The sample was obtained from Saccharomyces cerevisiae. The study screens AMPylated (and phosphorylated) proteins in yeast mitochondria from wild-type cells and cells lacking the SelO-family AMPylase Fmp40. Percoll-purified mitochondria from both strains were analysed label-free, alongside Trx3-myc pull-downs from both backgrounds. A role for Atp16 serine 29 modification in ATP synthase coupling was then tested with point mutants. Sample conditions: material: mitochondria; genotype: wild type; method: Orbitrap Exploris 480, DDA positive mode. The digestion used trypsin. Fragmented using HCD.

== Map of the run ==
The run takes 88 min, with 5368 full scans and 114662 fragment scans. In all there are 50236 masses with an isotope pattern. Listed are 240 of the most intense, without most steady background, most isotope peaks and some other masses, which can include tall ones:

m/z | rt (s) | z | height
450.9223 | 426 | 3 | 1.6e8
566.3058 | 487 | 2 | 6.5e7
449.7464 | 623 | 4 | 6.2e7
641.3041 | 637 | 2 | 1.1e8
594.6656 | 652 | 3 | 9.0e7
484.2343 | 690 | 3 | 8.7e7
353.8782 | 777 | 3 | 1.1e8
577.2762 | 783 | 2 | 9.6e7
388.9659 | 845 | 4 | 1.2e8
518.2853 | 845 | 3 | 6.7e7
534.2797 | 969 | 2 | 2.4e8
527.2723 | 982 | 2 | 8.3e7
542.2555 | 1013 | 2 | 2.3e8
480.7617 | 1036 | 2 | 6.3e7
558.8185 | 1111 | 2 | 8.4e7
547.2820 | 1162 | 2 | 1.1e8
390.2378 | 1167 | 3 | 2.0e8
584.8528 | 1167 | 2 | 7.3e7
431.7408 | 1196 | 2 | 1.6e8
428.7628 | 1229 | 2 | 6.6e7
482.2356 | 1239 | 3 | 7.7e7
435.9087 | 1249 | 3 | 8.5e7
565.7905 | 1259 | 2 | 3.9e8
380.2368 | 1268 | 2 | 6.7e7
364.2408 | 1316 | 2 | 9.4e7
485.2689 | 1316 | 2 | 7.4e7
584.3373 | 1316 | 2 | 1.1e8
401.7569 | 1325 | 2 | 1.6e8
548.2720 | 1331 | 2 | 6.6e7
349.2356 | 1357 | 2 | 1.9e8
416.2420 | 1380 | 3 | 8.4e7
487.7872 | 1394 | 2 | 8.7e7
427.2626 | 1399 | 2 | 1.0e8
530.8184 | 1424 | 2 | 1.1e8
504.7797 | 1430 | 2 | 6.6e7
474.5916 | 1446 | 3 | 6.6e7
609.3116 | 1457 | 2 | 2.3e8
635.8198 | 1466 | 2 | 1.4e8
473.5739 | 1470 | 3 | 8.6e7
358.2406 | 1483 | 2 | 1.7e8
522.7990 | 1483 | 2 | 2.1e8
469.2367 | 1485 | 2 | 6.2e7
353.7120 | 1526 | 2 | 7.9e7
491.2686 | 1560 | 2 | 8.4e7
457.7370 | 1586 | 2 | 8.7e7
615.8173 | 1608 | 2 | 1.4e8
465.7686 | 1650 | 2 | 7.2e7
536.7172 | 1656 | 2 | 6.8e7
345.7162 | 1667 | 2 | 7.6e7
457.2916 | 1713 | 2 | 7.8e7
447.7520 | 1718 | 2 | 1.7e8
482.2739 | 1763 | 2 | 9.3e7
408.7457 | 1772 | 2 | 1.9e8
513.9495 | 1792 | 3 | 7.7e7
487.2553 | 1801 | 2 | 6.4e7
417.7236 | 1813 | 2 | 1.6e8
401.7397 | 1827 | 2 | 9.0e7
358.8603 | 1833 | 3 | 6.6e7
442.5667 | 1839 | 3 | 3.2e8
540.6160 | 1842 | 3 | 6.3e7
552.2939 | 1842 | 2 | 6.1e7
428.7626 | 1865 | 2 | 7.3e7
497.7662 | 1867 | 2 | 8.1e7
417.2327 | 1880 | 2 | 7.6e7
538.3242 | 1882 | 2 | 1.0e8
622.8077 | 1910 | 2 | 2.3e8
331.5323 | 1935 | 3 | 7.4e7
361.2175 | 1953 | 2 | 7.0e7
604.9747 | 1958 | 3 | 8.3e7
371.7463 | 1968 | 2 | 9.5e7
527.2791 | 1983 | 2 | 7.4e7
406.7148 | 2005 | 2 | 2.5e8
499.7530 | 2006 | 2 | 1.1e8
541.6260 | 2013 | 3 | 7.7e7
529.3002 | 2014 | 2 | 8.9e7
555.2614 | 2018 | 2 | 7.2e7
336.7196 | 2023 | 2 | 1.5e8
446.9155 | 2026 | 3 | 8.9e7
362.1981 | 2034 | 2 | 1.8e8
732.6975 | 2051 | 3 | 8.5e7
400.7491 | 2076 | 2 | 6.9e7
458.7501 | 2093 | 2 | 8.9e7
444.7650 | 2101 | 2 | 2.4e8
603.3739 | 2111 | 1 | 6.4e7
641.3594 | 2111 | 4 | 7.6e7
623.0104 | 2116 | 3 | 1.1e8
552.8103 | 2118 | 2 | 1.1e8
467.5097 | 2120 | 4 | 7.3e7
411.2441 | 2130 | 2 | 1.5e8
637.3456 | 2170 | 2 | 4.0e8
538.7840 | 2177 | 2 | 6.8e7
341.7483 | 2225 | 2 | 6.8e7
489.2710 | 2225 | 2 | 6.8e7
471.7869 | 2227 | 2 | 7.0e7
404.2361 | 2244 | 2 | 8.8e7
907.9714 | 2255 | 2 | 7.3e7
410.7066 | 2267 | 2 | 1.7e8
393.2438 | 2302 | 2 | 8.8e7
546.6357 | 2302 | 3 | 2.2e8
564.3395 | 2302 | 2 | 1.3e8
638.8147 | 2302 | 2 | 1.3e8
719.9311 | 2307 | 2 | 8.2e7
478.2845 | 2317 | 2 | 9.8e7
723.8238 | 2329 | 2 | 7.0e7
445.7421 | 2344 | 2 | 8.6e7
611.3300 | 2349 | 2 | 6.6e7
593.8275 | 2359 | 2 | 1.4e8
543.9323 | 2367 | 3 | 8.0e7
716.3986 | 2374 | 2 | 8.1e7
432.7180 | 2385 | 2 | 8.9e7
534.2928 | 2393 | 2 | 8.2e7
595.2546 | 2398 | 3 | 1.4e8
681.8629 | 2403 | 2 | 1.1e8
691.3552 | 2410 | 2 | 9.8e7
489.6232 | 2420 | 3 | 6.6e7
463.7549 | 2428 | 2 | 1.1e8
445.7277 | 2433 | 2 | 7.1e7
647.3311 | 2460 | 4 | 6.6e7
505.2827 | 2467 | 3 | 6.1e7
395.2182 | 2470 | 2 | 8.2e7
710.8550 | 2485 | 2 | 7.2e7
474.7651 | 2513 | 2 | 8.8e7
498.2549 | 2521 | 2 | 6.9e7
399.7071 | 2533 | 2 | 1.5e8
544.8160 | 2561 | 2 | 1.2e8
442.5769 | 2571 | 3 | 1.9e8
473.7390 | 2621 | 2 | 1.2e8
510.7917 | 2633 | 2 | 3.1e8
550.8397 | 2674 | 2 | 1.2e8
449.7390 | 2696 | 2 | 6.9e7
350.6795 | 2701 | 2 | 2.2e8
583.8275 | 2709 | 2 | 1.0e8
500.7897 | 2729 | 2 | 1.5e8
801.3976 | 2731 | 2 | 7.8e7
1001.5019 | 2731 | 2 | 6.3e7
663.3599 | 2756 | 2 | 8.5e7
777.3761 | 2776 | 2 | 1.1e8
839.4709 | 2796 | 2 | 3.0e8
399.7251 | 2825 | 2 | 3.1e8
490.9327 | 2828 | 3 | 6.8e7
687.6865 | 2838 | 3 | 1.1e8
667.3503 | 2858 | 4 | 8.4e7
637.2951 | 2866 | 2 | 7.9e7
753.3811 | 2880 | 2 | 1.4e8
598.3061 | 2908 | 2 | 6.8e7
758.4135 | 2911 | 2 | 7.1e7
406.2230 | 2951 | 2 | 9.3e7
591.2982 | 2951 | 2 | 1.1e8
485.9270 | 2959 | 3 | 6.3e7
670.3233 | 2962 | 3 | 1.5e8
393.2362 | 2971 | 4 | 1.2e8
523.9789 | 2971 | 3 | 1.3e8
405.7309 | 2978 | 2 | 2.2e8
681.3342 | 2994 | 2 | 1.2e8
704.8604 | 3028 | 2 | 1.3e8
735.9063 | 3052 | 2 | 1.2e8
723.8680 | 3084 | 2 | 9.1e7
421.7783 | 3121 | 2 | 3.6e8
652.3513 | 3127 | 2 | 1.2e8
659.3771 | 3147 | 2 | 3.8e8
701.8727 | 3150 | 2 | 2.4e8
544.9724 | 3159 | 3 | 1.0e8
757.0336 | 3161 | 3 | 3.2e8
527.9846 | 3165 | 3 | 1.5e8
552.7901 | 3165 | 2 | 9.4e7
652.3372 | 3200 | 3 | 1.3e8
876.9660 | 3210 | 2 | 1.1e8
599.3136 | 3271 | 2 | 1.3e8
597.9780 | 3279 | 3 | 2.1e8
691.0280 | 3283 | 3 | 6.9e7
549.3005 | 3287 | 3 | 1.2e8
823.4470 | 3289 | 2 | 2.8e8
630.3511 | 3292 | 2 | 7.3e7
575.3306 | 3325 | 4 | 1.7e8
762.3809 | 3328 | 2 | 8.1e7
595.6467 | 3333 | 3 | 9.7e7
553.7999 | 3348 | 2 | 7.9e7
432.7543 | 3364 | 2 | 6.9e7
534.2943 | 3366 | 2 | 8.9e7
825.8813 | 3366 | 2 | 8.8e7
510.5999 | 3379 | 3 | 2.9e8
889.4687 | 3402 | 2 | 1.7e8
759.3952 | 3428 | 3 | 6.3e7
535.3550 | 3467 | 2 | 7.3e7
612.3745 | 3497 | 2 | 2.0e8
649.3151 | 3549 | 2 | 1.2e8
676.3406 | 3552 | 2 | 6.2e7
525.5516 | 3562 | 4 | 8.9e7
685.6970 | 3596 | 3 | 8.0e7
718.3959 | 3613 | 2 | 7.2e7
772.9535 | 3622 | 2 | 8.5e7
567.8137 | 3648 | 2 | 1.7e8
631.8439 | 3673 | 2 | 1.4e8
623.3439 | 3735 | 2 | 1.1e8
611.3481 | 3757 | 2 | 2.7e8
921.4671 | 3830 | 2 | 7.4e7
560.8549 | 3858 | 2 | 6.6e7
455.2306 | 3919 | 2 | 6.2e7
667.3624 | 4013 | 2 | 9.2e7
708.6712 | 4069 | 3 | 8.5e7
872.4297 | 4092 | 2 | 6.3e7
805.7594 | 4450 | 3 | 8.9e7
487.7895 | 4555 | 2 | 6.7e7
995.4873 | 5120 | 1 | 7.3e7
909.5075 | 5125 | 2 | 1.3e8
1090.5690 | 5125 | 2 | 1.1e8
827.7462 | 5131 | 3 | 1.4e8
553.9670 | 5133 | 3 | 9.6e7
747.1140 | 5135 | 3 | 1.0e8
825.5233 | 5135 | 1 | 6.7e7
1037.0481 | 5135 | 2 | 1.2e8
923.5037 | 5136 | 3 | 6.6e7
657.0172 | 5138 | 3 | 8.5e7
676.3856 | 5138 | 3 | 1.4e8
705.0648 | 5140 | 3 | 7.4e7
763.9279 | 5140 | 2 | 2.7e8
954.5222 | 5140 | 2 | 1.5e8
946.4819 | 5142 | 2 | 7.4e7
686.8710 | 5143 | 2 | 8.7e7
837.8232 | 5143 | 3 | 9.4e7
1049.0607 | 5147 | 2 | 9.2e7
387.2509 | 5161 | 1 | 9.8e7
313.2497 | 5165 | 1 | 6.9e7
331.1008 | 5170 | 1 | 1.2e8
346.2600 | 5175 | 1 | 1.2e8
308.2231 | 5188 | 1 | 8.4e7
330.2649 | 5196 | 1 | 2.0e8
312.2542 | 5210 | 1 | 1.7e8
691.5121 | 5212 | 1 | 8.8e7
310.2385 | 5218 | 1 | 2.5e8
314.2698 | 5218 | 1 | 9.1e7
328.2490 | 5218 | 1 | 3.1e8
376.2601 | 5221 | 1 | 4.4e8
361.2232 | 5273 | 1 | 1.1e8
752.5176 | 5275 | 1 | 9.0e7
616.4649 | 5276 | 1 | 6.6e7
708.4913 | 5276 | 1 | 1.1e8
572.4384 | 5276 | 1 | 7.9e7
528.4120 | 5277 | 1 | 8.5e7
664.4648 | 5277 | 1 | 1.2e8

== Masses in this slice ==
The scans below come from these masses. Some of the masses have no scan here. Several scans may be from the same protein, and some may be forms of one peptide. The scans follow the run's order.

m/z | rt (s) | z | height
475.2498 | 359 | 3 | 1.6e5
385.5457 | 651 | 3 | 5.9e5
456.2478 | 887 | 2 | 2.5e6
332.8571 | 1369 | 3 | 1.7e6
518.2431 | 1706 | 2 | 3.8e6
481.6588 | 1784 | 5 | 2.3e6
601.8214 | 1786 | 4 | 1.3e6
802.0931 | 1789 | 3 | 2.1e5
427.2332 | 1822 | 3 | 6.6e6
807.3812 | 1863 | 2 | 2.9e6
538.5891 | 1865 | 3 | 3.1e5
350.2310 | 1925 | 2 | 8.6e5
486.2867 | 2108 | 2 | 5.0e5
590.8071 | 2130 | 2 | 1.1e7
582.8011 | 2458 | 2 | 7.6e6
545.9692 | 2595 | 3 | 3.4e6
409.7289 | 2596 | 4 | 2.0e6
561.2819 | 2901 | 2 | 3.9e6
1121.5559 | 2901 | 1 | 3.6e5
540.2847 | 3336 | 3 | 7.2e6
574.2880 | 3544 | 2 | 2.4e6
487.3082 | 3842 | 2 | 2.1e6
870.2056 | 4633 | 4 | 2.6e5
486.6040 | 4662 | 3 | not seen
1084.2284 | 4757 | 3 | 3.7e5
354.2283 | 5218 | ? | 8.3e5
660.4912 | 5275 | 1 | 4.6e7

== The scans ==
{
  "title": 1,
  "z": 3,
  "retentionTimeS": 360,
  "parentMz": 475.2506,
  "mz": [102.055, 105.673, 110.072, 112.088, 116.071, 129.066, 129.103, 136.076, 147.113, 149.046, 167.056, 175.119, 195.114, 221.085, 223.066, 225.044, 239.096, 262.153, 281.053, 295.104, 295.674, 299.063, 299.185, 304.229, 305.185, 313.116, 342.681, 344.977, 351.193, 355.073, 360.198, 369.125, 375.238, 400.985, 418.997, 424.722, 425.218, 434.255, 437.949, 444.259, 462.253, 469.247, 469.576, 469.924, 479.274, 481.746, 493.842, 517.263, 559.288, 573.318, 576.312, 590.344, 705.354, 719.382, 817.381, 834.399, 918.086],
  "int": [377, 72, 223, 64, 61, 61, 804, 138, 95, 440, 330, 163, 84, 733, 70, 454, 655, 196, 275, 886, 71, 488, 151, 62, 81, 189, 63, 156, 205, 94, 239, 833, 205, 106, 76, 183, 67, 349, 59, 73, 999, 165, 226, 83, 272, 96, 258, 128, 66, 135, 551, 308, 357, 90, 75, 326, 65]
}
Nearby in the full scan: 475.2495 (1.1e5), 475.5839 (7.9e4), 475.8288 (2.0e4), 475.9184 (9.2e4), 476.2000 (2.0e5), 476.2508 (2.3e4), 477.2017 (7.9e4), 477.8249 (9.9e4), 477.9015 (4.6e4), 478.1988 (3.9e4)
Annotated peaks:
102.055 → imm(E)
112.088 → imm(R-NH3)
136.076 → imm(Y)
175.119 → y(1)
262.153 → y(2)
295.674 → b(5)²⁺
299.185 → b(3)
351.193 → b(6)-H2O²⁺
360.198 → b(6)²⁺
375.238 → y(3)
424.722 → b(7)²⁺
434.255 → a(4)
444.259 → y(4)-H2O
462.253 → b(4)
469.247 → precursor-H2O³⁺
469.576 → precursor-NH3³⁺
481.746 → b(8)²⁺
559.288 → y(5)-NH3
573.318 → b(5)-NH3
576.312 → y(5)
590.344 → b(5)
705.354 → y(6)
719.382 → b(6)
817.381 → y(7)-NH3
834.399 → y(7)
Peptide: RAAYKEENSISR
Confidence: very high
Source protein: Large ribosomal subunit protein bL27m (MRP7, P12687)

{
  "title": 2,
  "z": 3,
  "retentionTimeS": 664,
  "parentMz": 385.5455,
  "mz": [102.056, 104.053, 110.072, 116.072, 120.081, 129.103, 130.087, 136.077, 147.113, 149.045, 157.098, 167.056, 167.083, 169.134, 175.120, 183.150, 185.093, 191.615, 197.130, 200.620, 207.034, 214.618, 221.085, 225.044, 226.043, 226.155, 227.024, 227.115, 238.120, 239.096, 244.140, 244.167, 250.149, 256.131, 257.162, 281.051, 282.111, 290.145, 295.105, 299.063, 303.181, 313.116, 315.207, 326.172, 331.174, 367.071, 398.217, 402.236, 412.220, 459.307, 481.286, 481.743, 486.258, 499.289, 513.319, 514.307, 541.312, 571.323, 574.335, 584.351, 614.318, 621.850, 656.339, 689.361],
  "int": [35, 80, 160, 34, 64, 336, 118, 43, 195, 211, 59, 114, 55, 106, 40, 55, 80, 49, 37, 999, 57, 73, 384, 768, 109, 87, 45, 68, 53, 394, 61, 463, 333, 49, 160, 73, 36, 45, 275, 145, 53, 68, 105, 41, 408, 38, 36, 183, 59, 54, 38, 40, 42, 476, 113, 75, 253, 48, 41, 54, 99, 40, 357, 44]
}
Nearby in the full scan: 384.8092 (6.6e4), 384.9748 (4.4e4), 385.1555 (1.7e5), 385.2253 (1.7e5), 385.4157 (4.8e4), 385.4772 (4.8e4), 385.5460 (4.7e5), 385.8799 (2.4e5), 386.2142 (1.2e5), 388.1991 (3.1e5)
Annotated peaks:
129.103 → y(1)-H2O
130.087 → y(1)-NH3
147.113 → y(1)
214.618 → b(4)²⁺
226.155 → y(2)-H2O
227.115 → b(2)-NH3
238.120 → internal PSA-H2O
244.140 → b(2)
244.167 → y(2)
250.149 → y(5)²⁺
256.131 → internal PSA
303.181 → a(3)
315.207 → y(3)
326.172 → internal PLD
331.174 → b(3)
402.236 → y(4)
499.289 → y(5)
513.319 → a(5)
541.312 → b(5)
614.318 → y(6)
656.339 → b(6)
Peptide: SRSPLDPSAPK
Confidence: very high
Source protein: Protein ATP11, mitochondrial (ATP11, P32453)

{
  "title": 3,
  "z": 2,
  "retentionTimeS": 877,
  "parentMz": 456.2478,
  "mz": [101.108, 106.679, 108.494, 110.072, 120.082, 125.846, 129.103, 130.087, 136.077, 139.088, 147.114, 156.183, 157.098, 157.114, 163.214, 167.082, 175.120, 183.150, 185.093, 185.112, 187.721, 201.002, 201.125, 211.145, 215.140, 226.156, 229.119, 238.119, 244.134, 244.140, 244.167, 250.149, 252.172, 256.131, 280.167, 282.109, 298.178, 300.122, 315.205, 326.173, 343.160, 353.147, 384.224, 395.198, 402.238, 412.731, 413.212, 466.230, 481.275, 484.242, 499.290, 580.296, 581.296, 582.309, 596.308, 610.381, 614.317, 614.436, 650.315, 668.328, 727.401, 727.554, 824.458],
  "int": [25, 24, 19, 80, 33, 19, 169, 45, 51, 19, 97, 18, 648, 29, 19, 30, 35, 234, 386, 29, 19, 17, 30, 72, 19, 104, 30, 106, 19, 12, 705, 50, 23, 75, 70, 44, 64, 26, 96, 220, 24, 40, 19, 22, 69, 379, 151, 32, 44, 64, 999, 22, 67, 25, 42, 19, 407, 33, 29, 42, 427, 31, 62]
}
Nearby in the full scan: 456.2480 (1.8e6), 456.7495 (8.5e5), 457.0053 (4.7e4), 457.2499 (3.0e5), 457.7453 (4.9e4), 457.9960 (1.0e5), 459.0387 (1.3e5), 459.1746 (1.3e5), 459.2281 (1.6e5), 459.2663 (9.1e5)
Against scan 2, the neutral mass is about 243.13 Da lighter. The peaks in common include scan 2's y(1), y(2), y(3), y(4), y(5), y(5)²⁺ and y(6). Shifted by that mass: that scan's b(5) to 298.178 (b(3) here).
Annotated peaks:
101.108 → imm(K)
129.103 → y(1)-H2O
130.087 → y(1)-NH3
147.114 → y(1)
157.098 → a(2)
167.082 → b(2)-H2O
183.150 → internal PL-CO
185.093 → b(2)
201.125 → internal LD-CO
211.145 → internal PL
226.156 → y(2)-H2O
229.119 → internal LD
238.119 → internal PSA-H2O
244.167 → y(2)
250.149 → y(5)²⁺
256.131 → internal PSA
280.167 → b(3)-H2O
282.109 → internal DPS-H2O
298.178 → b(3)
300.122 → internal DPS
315.205 → y(3)
326.173 → internal PLD
384.224 → y(4)-H2O
395.198 → b(4)-H2O
402.238 → y(4)
412.731 → y(8)²⁺
481.275 → y(5)-H2O
499.290 → y(5)
581.296 → internal PLDPSA
596.308 → y(6)-H2O
614.317 → y(6)
650.315 → b(7)-H2O
668.328 → b(7)
727.401 → y(7)
824.458 → y(8)
Peptide: SPLDPSAPK
Confidence: very high
Source protein: Protein ATP11, mitochondrial (ATP11, P32453)

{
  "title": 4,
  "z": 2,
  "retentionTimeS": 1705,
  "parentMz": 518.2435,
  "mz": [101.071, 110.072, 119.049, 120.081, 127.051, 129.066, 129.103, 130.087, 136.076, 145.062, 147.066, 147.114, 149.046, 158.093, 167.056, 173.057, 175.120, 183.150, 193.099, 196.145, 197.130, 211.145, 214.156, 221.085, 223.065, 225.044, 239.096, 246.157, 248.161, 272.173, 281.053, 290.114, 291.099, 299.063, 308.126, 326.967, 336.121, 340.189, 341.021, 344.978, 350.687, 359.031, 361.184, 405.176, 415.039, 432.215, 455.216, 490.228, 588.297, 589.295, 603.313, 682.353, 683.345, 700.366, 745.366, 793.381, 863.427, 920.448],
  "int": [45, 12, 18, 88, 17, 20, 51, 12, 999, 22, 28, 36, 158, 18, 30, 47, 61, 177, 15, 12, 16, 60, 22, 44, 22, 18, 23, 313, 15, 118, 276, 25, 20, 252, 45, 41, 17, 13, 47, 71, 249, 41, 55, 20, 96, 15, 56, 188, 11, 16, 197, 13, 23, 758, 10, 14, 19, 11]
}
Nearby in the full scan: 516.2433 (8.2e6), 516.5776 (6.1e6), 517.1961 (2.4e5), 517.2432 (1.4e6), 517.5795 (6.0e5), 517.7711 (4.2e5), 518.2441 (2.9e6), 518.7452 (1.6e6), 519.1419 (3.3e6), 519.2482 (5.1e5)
Annotated peaks:
136.076 → imm(Y)
145.062 → a(2)
158.093 → y(1)-NH3
173.057 → b(2)
175.120 → y(1)
183.150 → internal PI-CO
211.145 → internal PI
246.157 → y(2)
308.126 → a(3)
336.121 → b(3)
340.189 → internal PIE
350.687 → y(6)²⁺
361.184 → y(3)
432.215 → y(7)²⁺
455.216 → internal PIED
490.228 → y(4)
603.313 → y(5)
682.353 → y(6)-H2O
683.345 → y(6)-NH3
700.366 → y(6)
863.427 → y(7)
920.448 → y(8)
Peptide: N[+0.9840]GYPIEDAR
Confidence: very high
Source protein: Large ribosomal subunit protein bL27m (MRP7, P12687)

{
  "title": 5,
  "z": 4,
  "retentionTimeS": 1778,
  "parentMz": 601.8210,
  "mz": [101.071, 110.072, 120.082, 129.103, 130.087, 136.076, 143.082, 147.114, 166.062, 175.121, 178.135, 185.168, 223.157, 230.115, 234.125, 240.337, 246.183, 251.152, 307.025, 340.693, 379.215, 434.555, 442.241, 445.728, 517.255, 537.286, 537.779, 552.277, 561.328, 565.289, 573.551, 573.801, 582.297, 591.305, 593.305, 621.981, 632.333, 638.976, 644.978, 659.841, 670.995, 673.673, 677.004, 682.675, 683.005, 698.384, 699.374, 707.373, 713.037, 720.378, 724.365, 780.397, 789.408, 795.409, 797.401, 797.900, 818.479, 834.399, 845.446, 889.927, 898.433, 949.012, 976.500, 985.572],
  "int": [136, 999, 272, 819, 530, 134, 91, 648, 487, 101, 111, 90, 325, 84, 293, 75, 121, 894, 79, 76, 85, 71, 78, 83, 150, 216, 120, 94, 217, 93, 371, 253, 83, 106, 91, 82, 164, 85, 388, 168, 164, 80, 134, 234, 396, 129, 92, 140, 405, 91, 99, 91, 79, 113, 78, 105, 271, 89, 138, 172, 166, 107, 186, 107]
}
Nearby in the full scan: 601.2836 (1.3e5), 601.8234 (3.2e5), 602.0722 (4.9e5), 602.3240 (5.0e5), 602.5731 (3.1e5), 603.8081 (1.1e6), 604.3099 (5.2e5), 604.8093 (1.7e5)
Annotated peaks:
101.071 → imm(Q)
110.072 → imm(H)
120.082 → imm(F)
129.103 → y(1)-H2O
130.087 → y(1)-NH3
147.114 → y(1)
223.157 → a(2)
246.183 → y(2)
251.152 → b(2)
340.693 → y(6)-H2O²⁺
379.215 → b(3)
561.328 → y(5)
573.551 → y(19)⁴⁺
573.801 → y(19)⁴⁺ isotope
659.841 → b(11)²⁺
682.675 → b(17)³⁺
683.005 → b(17)³⁺ isotope
698.384 → y(6)
707.373 → b(12)-H2O²⁺
949.012 → y(16)²⁺
Peptide: LHQEFARPHTTLQFHSDLVK
Confidence: very high
Source protein: Protein ATP11, mitochondrial (ATP11, P32453)

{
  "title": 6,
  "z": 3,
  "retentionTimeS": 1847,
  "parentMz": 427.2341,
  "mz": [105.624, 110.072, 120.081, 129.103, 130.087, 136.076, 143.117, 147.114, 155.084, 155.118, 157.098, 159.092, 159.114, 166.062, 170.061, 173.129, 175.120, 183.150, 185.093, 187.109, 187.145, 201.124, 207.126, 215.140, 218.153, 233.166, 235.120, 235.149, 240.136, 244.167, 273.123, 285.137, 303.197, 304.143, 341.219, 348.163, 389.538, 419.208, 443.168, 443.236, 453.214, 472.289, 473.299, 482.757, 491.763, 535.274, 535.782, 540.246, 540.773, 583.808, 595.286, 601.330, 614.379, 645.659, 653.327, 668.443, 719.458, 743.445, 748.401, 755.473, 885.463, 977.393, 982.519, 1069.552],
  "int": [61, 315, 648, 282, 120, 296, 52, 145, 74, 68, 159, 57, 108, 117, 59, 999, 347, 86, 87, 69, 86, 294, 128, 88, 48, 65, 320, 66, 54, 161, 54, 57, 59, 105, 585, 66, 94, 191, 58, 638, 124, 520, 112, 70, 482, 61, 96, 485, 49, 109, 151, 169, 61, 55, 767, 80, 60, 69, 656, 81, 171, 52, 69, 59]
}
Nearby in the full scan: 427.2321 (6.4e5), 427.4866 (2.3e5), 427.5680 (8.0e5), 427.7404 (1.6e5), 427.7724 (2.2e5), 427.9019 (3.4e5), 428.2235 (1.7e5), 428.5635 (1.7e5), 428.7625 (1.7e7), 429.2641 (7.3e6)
Annotated peaks:
110.072 → imm(H)
120.081 → imm(F)
175.120 → y(1)
183.150 → a(2)
389.538 → y(10)³⁺
419.208 → internal PSPH
443.236 → y(7)²⁺
472.289 → y(4)
482.757 → y(8)-H2O²⁺
491.763 → y(8)²⁺
535.274 → y(9)²⁺
583.808 → y(10)²⁺
601.330 → y(5)
748.401 → y(6)
885.463 → y(7)
982.519 → y(8)
1069.552 → y(9)
Peptide: LPSPHFEPTVR
Confidence: very high
Source protein: Large ribosomal subunit protein bL27m (MRP7, P12687)

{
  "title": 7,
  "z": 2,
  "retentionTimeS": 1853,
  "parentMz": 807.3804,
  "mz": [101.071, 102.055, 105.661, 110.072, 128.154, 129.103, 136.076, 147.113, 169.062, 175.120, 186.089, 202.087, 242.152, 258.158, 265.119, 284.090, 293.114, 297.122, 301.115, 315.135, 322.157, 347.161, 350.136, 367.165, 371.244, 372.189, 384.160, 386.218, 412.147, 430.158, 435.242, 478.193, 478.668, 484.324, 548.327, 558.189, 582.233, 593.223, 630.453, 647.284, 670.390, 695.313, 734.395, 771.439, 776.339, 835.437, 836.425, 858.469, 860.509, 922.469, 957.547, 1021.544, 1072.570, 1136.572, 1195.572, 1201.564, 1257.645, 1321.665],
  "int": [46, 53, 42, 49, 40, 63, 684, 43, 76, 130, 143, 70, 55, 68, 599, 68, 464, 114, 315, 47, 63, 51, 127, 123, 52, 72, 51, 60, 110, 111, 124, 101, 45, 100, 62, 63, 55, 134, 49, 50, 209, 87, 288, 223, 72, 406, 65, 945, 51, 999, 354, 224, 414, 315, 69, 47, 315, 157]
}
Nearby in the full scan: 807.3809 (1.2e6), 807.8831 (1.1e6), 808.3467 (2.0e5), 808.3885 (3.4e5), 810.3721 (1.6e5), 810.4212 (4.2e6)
Annotated peaks:
101.071 → imm(Q)
102.055 → imm(E)
136.076 → imm(Y)
175.120 → y(1)
186.089 → internal GQ
258.158 → y(2)-CH4SO
265.119 → a(2)
293.114 → b(2)
301.115 → internal GQD
322.157 → y(2)
350.136 → b(3)
371.244 → y(3)-CH4SO
430.158 → internal EGQD
435.242 → y(3)
478.193 → b(4)
484.324 → y(4)-CH4SO
548.327 → y(4)
593.223 → b(5)
670.390 → y(6)-CH4SO
734.395 → y(6)
771.439 → y(7)-CH4SO
835.437 → y(7)
858.469 → y(8)-CH4SO
922.469 → y(8)
957.547 → y(9)-CH4SO
1021.544 → y(9)
1072.570 → y(10)-CH4SO
1136.572 → y(10)
1257.645 → y(12)-CH4SO
1321.665 → y(12)
Peptide: YEGQDVSTGEIIM[+15.9949]R
Confidence: very high
Source protein: Large ribosomal subunit protein bL27m (MRP7, P12687)

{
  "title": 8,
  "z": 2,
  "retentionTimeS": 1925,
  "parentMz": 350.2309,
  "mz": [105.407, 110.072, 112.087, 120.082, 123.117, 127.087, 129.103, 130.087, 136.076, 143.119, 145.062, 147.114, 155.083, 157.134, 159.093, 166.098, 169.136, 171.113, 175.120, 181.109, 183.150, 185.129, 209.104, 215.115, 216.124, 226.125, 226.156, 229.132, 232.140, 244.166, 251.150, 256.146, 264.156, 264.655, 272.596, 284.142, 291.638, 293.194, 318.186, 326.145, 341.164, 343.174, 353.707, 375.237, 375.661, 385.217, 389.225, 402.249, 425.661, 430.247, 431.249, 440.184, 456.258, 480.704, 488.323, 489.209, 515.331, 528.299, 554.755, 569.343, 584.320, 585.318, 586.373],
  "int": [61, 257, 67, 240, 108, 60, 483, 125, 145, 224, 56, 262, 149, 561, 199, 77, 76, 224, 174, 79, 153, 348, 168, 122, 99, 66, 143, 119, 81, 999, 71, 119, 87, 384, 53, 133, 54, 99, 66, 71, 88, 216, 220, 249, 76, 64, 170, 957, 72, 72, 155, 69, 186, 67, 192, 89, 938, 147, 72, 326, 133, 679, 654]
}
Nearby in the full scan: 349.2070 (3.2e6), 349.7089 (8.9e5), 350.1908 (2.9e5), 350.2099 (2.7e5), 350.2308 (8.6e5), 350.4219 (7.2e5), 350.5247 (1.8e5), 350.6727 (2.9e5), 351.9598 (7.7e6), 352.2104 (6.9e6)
Annotated peaks:
112.087 → imm(R-NH3)
157.134 → a(2)
175.120 → y(1)
185.129 → b(2)
215.115 → y(2)-NH3
232.140 → y(2)
385.217 → y(4)-NH3
402.249 → y(4)
515.331 → y(5)
569.343 → y(6)-NH3
586.373 → y(6)
Peptide: LAIGIGR
Confidence: very high
Source protein: Peptidyl-tRNA hydrolase (PTH1, P38876)

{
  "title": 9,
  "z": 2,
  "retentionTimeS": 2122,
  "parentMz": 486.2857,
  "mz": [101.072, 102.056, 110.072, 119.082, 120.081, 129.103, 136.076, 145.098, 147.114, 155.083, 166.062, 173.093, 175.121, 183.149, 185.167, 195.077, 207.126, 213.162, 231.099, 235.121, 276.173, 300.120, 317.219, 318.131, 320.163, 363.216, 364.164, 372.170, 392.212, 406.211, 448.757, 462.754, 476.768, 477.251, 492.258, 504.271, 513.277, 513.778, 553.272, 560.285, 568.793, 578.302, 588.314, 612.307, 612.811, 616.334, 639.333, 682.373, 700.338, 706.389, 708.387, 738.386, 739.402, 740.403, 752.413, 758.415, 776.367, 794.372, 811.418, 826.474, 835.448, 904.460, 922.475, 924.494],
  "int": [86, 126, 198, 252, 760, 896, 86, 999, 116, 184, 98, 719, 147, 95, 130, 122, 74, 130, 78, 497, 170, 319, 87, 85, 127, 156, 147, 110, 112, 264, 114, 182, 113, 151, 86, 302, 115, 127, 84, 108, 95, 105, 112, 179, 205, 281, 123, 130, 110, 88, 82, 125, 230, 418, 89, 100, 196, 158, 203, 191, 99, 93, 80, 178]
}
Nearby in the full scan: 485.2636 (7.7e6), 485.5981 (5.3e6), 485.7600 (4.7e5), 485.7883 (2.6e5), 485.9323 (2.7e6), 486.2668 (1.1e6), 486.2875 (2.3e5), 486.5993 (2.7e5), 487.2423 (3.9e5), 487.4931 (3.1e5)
Annotated peaks: no assignments
Peptide: not identified

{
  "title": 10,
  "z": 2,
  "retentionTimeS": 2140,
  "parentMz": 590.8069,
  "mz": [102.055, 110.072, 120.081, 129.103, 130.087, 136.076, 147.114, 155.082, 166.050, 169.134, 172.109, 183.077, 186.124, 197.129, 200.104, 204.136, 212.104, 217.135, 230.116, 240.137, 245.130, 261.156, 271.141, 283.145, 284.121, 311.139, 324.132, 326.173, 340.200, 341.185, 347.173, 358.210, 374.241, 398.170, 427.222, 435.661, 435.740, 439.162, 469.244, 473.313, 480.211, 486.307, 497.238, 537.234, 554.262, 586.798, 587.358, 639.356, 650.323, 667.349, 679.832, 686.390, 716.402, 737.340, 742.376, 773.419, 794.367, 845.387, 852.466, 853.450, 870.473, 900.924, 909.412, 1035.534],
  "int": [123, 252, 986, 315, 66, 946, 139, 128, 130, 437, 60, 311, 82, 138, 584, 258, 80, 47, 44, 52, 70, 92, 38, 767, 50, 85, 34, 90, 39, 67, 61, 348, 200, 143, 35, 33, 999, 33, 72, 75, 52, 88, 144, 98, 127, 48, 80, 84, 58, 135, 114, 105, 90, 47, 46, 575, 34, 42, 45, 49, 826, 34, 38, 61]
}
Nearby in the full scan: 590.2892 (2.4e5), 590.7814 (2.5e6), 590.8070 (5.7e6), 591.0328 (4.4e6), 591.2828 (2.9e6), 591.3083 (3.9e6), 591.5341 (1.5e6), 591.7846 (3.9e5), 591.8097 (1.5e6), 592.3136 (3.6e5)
Annotated peaks:
102.055 → imm(E)
120.081 → imm(F)
129.103 → y(1)-H2O
130.087 → y(1)-NH3
136.076 → imm(Y)
147.114 → y(1)
155.082 → internal PG
186.124 → y(2)-H2O
204.136 → y(2)
271.141 → internal NVG
283.145 → a(2)
311.139 → b(2)
374.241 → y(4)
398.170 → internal PGEN
427.222 → y(9)-NH3²⁺
435.740 → y(9)²⁺
473.313 → y(5)
497.238 → internal PGENV
554.262 → internal PGENVG
587.358 → y(6)
716.402 → y(7)
773.419 → y(8)
852.466 → y(9)-H2O
853.450 → y(9)-NH3
870.473 → y(9)
Peptide: FYPGENVGIGK
Confidence: very high
Source protein: Large ribosomal subunit protein bL27m (MRP7, P12687)

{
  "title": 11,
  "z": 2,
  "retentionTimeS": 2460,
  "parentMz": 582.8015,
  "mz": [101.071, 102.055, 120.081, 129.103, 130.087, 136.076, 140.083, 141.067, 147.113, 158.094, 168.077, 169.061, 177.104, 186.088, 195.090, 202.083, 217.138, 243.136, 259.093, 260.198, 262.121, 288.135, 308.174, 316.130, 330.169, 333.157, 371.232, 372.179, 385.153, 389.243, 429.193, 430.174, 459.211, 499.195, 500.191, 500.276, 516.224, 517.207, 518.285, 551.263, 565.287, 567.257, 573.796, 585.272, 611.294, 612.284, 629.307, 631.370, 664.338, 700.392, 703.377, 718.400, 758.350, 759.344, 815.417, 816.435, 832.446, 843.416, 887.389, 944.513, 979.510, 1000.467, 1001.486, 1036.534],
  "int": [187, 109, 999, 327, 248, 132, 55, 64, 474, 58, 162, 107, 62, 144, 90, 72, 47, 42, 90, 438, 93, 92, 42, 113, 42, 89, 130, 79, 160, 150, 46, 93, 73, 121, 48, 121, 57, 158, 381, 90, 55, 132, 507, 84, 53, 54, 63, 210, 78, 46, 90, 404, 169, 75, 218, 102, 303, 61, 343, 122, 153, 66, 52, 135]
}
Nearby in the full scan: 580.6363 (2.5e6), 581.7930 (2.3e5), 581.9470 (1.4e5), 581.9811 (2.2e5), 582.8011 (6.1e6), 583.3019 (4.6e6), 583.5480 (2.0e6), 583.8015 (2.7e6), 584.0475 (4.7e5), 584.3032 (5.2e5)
Annotated peaks:
101.071 → a(1)
102.055 → imm(E)
120.081 → imm(F)
129.103 → y(1)-H2O
130.087 → y(1)-NH3
147.113 → y(1)
158.094 → a(2)
168.077 → b(2)-H2O
169.061 → b(2)-NH3
186.088 → b(2)
202.083 → internal NS
243.136 → internal IE
259.093 → internal EE
260.198 → y(2)
262.121 → internal FN
316.130 → b(3)-NH3
330.169 → internal SIE
333.157 → b(3)
371.232 → y(3)-H2O
372.179 → internal IEE
389.243 → y(3)
429.193 → b(4)-H2O
430.174 → b(4)-NH3
459.211 → internal SIEE
500.276 → y(4)-H2O
516.224 → b(5)-H2O
517.207 → b(5)-NH3
518.285 → y(4)
573.796 → precursor-H2O²⁺
629.307 → b(6)-H2O
631.370 → y(5)
700.392 → y(6)-H2O
718.400 → y(6)
758.350 → b(7)-H2O
815.417 → y(7)-NH3
832.446 → y(7)
887.389 → b(8)-H2O
979.510 → y(8)
1036.534 → y(9)
Peptide: QGFNSIEELK
Confidence: very high
Source protein: Protein ATP11, mitochondrial (ATP11, P32453)

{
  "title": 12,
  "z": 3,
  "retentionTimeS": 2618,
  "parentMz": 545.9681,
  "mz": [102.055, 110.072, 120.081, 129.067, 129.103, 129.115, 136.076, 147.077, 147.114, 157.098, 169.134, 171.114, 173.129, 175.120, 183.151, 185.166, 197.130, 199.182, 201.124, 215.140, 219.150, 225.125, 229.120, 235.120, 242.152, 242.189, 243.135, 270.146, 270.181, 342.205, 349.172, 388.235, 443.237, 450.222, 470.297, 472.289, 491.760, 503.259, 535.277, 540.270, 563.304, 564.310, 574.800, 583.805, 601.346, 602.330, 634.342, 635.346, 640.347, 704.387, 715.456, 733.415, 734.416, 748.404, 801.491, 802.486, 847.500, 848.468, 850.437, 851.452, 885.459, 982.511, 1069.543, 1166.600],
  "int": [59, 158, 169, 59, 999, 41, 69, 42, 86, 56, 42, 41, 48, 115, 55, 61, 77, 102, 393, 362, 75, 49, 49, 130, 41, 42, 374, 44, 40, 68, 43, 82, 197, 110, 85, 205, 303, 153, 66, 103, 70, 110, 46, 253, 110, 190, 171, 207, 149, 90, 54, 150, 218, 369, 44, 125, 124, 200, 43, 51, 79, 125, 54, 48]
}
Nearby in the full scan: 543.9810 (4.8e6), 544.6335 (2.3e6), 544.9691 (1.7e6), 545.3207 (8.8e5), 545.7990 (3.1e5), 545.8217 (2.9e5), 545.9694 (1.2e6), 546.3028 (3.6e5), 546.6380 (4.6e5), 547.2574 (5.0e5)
Against scan 6, the neutral mass is about 356.20 Da heavier. Shared peaks include scan 6's y(6), y(7), y(7)²⁺, y(8), y(8)²⁺, y(9), y(9)²⁺ and y(10)²⁺.
Annotated peaks:
102.055 → imm(E)
110.072 → imm(H)
120.081 → imm(F)
129.115 → imm(R)
175.120 → y(1)
201.124 → a(2)
229.120 → b(2)
443.237 → y(7)²⁺
470.297 → b(4)
472.289 → y(4)
491.760 → y(8)²⁺
535.277 → y(9)²⁺
574.800 → y(10)-H2O²⁺
583.805 → y(10)²⁺
640.347 → y(11)²⁺
704.387 → y(12)²⁺
733.415 → b(7)-H2O
734.416 → b(7)-NH3
748.404 → y(6)
885.459 → y(7)
982.511 → y(8)
1069.543 → y(9)
1166.600 → y(10)
Peptide: DLKLPSPHFEPTVR
Confidence: very high
Source protein: Large ribosomal subunit protein bL27m (MRP7, P12687)
Likely co-fragmented peptide: LEVFVDGGVR, charge 2, m/z 545.80; its peaks: b(2) 243.135, b(3) 342.205, y(4) 388.235, y(5) 503.259, y(6) 602.330, y(8) 848.468

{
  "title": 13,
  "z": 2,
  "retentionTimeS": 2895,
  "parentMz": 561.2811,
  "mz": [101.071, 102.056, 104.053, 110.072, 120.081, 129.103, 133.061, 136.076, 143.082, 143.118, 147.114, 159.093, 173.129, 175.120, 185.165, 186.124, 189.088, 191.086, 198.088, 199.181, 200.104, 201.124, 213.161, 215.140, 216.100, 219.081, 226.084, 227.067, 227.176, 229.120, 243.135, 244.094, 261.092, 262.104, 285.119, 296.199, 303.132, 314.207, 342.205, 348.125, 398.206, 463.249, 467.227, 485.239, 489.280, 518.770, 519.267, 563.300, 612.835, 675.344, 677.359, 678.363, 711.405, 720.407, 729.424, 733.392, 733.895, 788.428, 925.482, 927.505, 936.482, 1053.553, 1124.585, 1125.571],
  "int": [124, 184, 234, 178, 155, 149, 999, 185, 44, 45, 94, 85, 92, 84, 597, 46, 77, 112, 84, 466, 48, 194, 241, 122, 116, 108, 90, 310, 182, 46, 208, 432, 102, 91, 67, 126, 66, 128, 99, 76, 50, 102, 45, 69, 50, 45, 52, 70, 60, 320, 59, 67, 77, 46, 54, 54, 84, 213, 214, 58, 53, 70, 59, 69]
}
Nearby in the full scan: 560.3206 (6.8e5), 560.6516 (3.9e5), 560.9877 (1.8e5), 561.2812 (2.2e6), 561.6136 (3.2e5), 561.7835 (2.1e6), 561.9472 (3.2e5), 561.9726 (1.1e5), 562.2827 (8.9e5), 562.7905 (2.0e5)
Annotated peaks:
101.071 → imm(Q)
102.056 → imm(E)
104.053 → imm(M)
133.061 → y(1)
199.181 → a(2)
227.176 → b(2)
244.094 → y(2)-H2O
262.104 → y(2)
285.119 → internal SQS-H2O
296.199 → b(3)-H2O
303.132 → internal SQS
314.207 → b(3)
348.125 → internal SME
711.405 → b(7)-H2O
729.424 → b(7)
Peptide: LISLSQSMEN
Confidence: very high
Source protein: Protein ATP11, mitochondrial (ATP11, P32453)

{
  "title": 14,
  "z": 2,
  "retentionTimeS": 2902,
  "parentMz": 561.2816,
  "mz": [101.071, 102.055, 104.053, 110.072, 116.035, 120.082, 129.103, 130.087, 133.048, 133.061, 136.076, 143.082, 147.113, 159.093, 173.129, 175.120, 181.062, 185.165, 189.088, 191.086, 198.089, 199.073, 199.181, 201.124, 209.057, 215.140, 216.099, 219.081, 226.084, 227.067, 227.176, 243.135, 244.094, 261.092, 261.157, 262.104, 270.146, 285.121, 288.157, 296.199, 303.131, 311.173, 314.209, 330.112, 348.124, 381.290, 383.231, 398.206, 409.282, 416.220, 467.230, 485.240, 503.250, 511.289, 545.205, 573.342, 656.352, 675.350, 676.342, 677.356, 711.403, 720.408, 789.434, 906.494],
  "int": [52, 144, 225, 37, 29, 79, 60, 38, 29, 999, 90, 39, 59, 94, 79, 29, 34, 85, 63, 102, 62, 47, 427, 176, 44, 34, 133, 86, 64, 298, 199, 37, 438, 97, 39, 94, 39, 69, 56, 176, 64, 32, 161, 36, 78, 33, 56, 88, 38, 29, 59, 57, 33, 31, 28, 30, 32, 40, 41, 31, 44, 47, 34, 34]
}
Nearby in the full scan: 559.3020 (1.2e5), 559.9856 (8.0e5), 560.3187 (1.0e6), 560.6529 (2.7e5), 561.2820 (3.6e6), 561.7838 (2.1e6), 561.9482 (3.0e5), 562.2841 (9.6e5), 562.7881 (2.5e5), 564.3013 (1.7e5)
The same precursor as scan 13 and at about the same time. Recurring here: scan 13's b(2), b(3), y(1) and y(2).
Annotated peaks:
101.071 → imm(Q)
102.055 → imm(E)
104.053 → imm(M)
116.035 → y(1)-NH3
133.061 → y(1)
173.129 → internal IS-CO
191.086 → internal SM-CO
198.089 → internal SQ-H2O
199.181 → a(2)
201.124 → internal IS
216.099 → internal SQ
219.081 → internal SM
227.176 → b(2)
244.094 → y(2)-H2O
261.092 → internal ME
262.104 → y(2)
270.146 → internal SLS-H2O
285.121 → internal SQS-H2O
288.157 → internal SLS
296.199 → b(3)-H2O
303.131 → internal SQS
314.209 → b(3)
330.112 → internal SME-H2O
348.124 → internal SME
409.282 → b(4)-H2O
711.403 → b(7)-H2O
Peptide: LISLSQSMEN
Confidence: high
Source protein: Protein ATP11, mitochondrial (ATP11, P32453)

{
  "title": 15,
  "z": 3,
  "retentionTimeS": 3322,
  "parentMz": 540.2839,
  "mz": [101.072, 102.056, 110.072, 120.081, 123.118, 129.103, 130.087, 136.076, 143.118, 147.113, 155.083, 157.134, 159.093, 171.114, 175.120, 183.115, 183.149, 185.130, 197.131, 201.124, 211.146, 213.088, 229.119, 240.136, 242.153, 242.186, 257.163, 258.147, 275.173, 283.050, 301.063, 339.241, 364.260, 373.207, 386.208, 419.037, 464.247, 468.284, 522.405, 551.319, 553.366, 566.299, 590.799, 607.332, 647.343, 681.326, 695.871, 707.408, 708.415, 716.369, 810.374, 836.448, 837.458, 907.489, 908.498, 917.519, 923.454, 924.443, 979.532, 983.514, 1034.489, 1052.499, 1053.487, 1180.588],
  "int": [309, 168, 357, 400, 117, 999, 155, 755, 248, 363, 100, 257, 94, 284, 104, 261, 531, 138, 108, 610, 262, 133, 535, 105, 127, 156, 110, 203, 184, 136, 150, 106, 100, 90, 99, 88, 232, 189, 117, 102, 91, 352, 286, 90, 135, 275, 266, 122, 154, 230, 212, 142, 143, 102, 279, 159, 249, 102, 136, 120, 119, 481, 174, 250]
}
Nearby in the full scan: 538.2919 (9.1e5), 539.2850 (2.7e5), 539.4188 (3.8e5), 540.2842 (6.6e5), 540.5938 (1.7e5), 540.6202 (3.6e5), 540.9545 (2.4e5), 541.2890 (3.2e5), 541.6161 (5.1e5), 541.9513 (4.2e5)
Annotated peaks:
101.072 → imm(Q)
102.056 → imm(E)
129.103 → y(1)-H2O
130.087 → y(1)-NH3
136.076 → imm(Y)
147.113 → y(1)
201.124 → a(2)
229.119 → b(2)
257.163 → y(2)-H2O
258.147 → y(2)-NH3
275.173 → y(2)
339.241 → internal PLK
386.208 → y(3)-NH3
464.247 → y(11)³⁺
468.284 → internal PLKE
566.299 → y(4)
590.799 → y(9)²⁺
647.343 → y(10)²⁺
681.326 → y(5)
695.871 → y(11)²⁺
810.374 → y(6)
923.454 → y(7)
1034.489 → y(8)-H2O
1052.499 → y(8)
1180.588 → y(9)
Peptide: IDPLKELEDYQQK
Confidence: very high
Source protein: Protein ATP11, mitochondrial (ATP11, P32453)

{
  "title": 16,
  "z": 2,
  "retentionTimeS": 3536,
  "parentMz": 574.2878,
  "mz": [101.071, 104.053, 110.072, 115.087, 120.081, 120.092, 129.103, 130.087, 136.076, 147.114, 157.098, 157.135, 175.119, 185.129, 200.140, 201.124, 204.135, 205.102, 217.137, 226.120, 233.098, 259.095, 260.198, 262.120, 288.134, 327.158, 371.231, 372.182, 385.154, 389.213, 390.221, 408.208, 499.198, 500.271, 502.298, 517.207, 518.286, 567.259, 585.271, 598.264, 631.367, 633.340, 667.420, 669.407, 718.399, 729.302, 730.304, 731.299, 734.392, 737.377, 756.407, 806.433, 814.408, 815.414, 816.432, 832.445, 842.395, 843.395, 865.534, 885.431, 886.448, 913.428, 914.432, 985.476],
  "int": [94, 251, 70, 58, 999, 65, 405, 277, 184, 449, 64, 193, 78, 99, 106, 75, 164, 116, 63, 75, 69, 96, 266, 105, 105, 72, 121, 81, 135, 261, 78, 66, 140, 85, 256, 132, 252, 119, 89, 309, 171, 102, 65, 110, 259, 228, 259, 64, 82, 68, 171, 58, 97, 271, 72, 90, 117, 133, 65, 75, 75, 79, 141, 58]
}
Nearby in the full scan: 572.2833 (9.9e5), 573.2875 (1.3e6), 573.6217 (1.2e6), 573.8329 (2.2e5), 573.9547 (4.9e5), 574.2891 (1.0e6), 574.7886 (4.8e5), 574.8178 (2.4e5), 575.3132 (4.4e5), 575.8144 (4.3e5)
Against scan 11, the neutral mass is about 17.03 Da lighter. The peaks in common include scan 11's y(1), y(2), y(4), y(5), y(6) and y(7).
Annotated peaks:
101.071 → imm(Q)
120.081 → imm(F)
129.103 → y(1)-H2O
130.087 → y(1)-NH3
147.114 → y(1)
260.198 → y(2)
288.134 → a(3)
371.231 → y(3)-H2O
499.198 → b(5)-H2O
500.271 → y(4)-H2O
517.207 → b(5)
518.286 → y(4)
631.367 → y(5)
718.399 → y(6)
815.414 → y(7)-NH3
832.445 → y(7)
Peptide: [-17.0265]-QGFNSIEELK
Confidence: very high
Source protein: Protein ATP11, mitochondrial (ATP11, P32453)
Likely co-fragmented peptide: YRYDMLAATMLGQGK, charge 3, m/z 573.29; its peaks: y(2) 204.135, y(5) 502.298, b(4) 598.264, y(6) 633.340, b(5) 729.302, y(7) 734.392, b(6) 842.395, b(7) 913.428

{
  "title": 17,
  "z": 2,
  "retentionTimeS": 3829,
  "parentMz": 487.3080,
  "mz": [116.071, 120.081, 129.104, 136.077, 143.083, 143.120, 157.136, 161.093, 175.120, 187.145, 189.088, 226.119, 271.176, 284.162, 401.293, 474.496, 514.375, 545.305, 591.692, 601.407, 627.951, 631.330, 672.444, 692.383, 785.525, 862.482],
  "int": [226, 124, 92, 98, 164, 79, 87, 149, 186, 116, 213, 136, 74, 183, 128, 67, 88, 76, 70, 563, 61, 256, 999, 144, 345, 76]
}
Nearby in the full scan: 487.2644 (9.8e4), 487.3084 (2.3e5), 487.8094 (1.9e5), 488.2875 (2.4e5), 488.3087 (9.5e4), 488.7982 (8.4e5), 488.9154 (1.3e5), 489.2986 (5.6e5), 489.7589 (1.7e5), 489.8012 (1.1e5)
Annotated peaks:
161.093 → a(2)
175.120 → y(1)
189.088 → b(2)
271.176 → y(2)-NH3
284.162 → b(3)-H2O
401.293 → y(3)
514.375 → y(4)
601.407 → y(5)
672.444 → y(6)
785.525 → y(7)
Peptide: STIASLLLR
Confidence: very high
Source protein: ATP-dependent permease MDL1, mitochondrial (MDL1, P33310)

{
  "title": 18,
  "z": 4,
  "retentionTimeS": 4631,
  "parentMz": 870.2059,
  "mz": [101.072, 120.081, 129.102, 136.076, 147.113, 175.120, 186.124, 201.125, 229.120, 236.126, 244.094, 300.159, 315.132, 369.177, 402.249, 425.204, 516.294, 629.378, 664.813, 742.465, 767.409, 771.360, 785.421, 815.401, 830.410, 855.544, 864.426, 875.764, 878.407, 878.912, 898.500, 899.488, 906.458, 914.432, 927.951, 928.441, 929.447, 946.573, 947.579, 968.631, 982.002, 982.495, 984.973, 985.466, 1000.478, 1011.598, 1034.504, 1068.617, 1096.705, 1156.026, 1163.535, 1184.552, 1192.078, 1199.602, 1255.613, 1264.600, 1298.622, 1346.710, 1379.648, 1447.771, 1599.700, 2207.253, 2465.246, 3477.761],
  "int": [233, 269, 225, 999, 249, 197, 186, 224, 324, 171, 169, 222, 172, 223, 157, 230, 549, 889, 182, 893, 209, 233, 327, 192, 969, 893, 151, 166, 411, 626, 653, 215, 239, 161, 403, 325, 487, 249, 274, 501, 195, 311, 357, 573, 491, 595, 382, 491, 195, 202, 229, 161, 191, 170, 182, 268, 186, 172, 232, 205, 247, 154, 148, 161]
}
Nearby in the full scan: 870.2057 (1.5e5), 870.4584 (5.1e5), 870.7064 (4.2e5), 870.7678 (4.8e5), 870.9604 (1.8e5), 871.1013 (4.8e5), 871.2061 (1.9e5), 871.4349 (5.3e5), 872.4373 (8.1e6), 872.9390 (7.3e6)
Annotated peaks:
101.072 → imm(Q)
120.081 → imm(F)
175.120 → y(1)
315.132 → internal QDA
402.249 → y(3)
516.294 → y(4)
629.378 → y(5)
664.813 → b(12)²⁺
742.465 → y(6)
855.544 → y(7)
878.407 → b(16)²⁺
878.912 → b(16)²⁺ isotope
906.458 → b(8)
927.951 → b(17)²⁺
968.631 → y(8)
984.973 → b(18)²⁺
985.466 → b(18)²⁺ isotope
1034.504 → b(19)²⁺
1096.705 → y(9)
1156.026 → b(21)²⁺
1199.602 → b(11)
1255.613 → b(23)²⁺
Peptide: DKGIVFMN[+0.9840]GHVEPDTNVNVQDAQLLLLNVQR
Confidence: high
Source protein: Protein ATP11, mitochondrial (ATP11, P32453)

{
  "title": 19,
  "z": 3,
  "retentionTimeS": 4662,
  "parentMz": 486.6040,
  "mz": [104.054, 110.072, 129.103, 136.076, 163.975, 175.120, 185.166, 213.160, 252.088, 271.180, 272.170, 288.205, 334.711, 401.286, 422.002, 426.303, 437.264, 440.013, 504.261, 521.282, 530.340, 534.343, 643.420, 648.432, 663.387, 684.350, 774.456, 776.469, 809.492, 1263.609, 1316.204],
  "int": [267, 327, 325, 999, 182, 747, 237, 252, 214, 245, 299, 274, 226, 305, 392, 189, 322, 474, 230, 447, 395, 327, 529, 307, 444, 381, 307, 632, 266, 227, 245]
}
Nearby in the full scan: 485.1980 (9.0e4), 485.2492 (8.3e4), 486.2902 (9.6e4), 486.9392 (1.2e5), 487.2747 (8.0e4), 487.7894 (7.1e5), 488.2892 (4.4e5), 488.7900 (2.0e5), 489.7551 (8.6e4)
Annotated peaks:
104.054 → imm(M)
110.072 → imm(H)
136.076 → imm(Y)
175.120 → y(1)
271.180 → y(2)-NH3
288.205 → y(2)
401.286 → y(3)
504.261 → b(5)-NH3
521.282 → b(5)
643.420 → y(5)
684.350 → b(6)
774.456 → y(6)
Peptide: HNVGLYMLELLR
Confidence: very high
Source protein: Peptidyl-tRNA hydrolase (PTH1, P38876)

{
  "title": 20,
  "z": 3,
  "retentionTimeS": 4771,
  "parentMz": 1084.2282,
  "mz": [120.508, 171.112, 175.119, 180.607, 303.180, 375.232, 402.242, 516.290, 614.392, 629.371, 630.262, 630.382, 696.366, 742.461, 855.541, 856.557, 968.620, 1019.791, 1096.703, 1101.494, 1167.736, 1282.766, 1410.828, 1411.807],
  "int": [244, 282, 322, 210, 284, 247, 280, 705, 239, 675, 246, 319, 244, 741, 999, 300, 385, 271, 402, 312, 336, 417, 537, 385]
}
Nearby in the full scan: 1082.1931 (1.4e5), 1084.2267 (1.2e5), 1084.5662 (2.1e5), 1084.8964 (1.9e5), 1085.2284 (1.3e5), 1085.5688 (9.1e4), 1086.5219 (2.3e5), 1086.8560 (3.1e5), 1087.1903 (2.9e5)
Relative to scan 18, this peptide measures about 227.13 Da lighter. Shared peaks include scan 18's y(1), y(3), y(4), y(5), y(6), y(7), y(8) and y(9).
Annotated peaks:
171.112 → b(2)
175.119 → y(1)
303.180 → y(2)
402.242 → y(3)
516.290 → y(4)
629.371 → y(5)
742.461 → y(6)
855.541 → y(7)
968.620 → y(8)
1096.703 → y(9)
1101.494 → b(10)
1167.736 → y(10)
1282.766 → y(11)
1410.828 → y(12)
Peptide: GIVFM[+15.9949]N[+0.9840]GHVEPDTNVNVQDAQLLLLNVQR
Confidence: high
Source protein: Protein ATP11, mitochondrial (ATP11, P32453)

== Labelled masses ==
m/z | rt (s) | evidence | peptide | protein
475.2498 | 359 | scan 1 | RAAYKEENSISR | MRP7
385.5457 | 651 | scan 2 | SRSPLDPSAPK | ATP11
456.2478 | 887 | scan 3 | SPLDPSAPK | ATP11
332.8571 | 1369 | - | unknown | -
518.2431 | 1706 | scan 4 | N[+0.9840]GYPIEDAR | MRP7
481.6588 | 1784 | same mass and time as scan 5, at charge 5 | LHQEFARPHTTLQFHSDLVK | ATP11
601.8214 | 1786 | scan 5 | LHQEFARPHTTLQFHSDLVK | ATP11
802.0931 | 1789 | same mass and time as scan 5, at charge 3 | LHQEFARPHTTLQFHSDLVK | ATP11
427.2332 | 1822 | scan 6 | LPSPHFEPTVR | MRP7
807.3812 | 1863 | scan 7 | YEGQDVSTGEIIM[+15.9949]R | MRP7
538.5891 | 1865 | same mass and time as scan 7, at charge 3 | YEGQDVSTGEIIM[+15.9949]R | MRP7
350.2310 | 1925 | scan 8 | LAIGIGR | PTH1
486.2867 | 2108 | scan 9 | unknown | -
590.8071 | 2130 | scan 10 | FYPGENVGIGK | MRP7
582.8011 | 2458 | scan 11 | QGFNSIEELK | ATP11
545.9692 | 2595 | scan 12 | DLKLPSPHFEPTVR | MRP7
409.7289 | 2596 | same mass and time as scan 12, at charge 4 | DLKLPSPHFEPTVR | MRP7
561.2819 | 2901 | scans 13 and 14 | LISLSQSMEN | ATP11
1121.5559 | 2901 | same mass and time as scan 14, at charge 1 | LISLSQSMEN | ATP11
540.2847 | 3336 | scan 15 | IDPLKELEDYQQK | ATP11
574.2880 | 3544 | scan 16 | [-17.0265]-QGFNSIEELK | ATP11
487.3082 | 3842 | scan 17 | STIASLLLR | MDL1
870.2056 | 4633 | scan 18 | DKGIVFMN[+0.9840]GHVEPDTNVNVQDAQLLLLNVQR | ATP11
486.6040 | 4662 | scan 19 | HNVGLYMLELLR | PTH1
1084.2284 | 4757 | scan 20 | GIVFM[+15.9949]N[+0.9840]GHVEPDTNVNVQDAQLLLLNVQR | ATP11
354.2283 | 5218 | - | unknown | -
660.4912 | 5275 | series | probably a PEG-type polymer or detergent, one of a series 44.026 Da apart in neutral mass | -

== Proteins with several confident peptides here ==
- Scans 1, 4, 6, 7, 10 and 12: 6 peptides of Large ribosomal subunit protein bL27m (MRP7, P12687). These scans cover residues 52-65, 71-81, 114-127, 138-149 and 207-215 of its 371 residues.
- Scans 2, 3, 5, 11, 13, 14, 15, 16, 18 and 20: 8 peptides of Protein ATP11, mitochondrial (ATP11, P32453). These scans cover residues 54-63, 80-92, 107-117, 225-275 and 309-318 of its 318 residues.
- Scans 8 and 19: 2 peptides of Peptidyl-tRNA hydrolase (PTH1, P38876). These scans cover residues 24-35 and 139-145 of its 190 residues.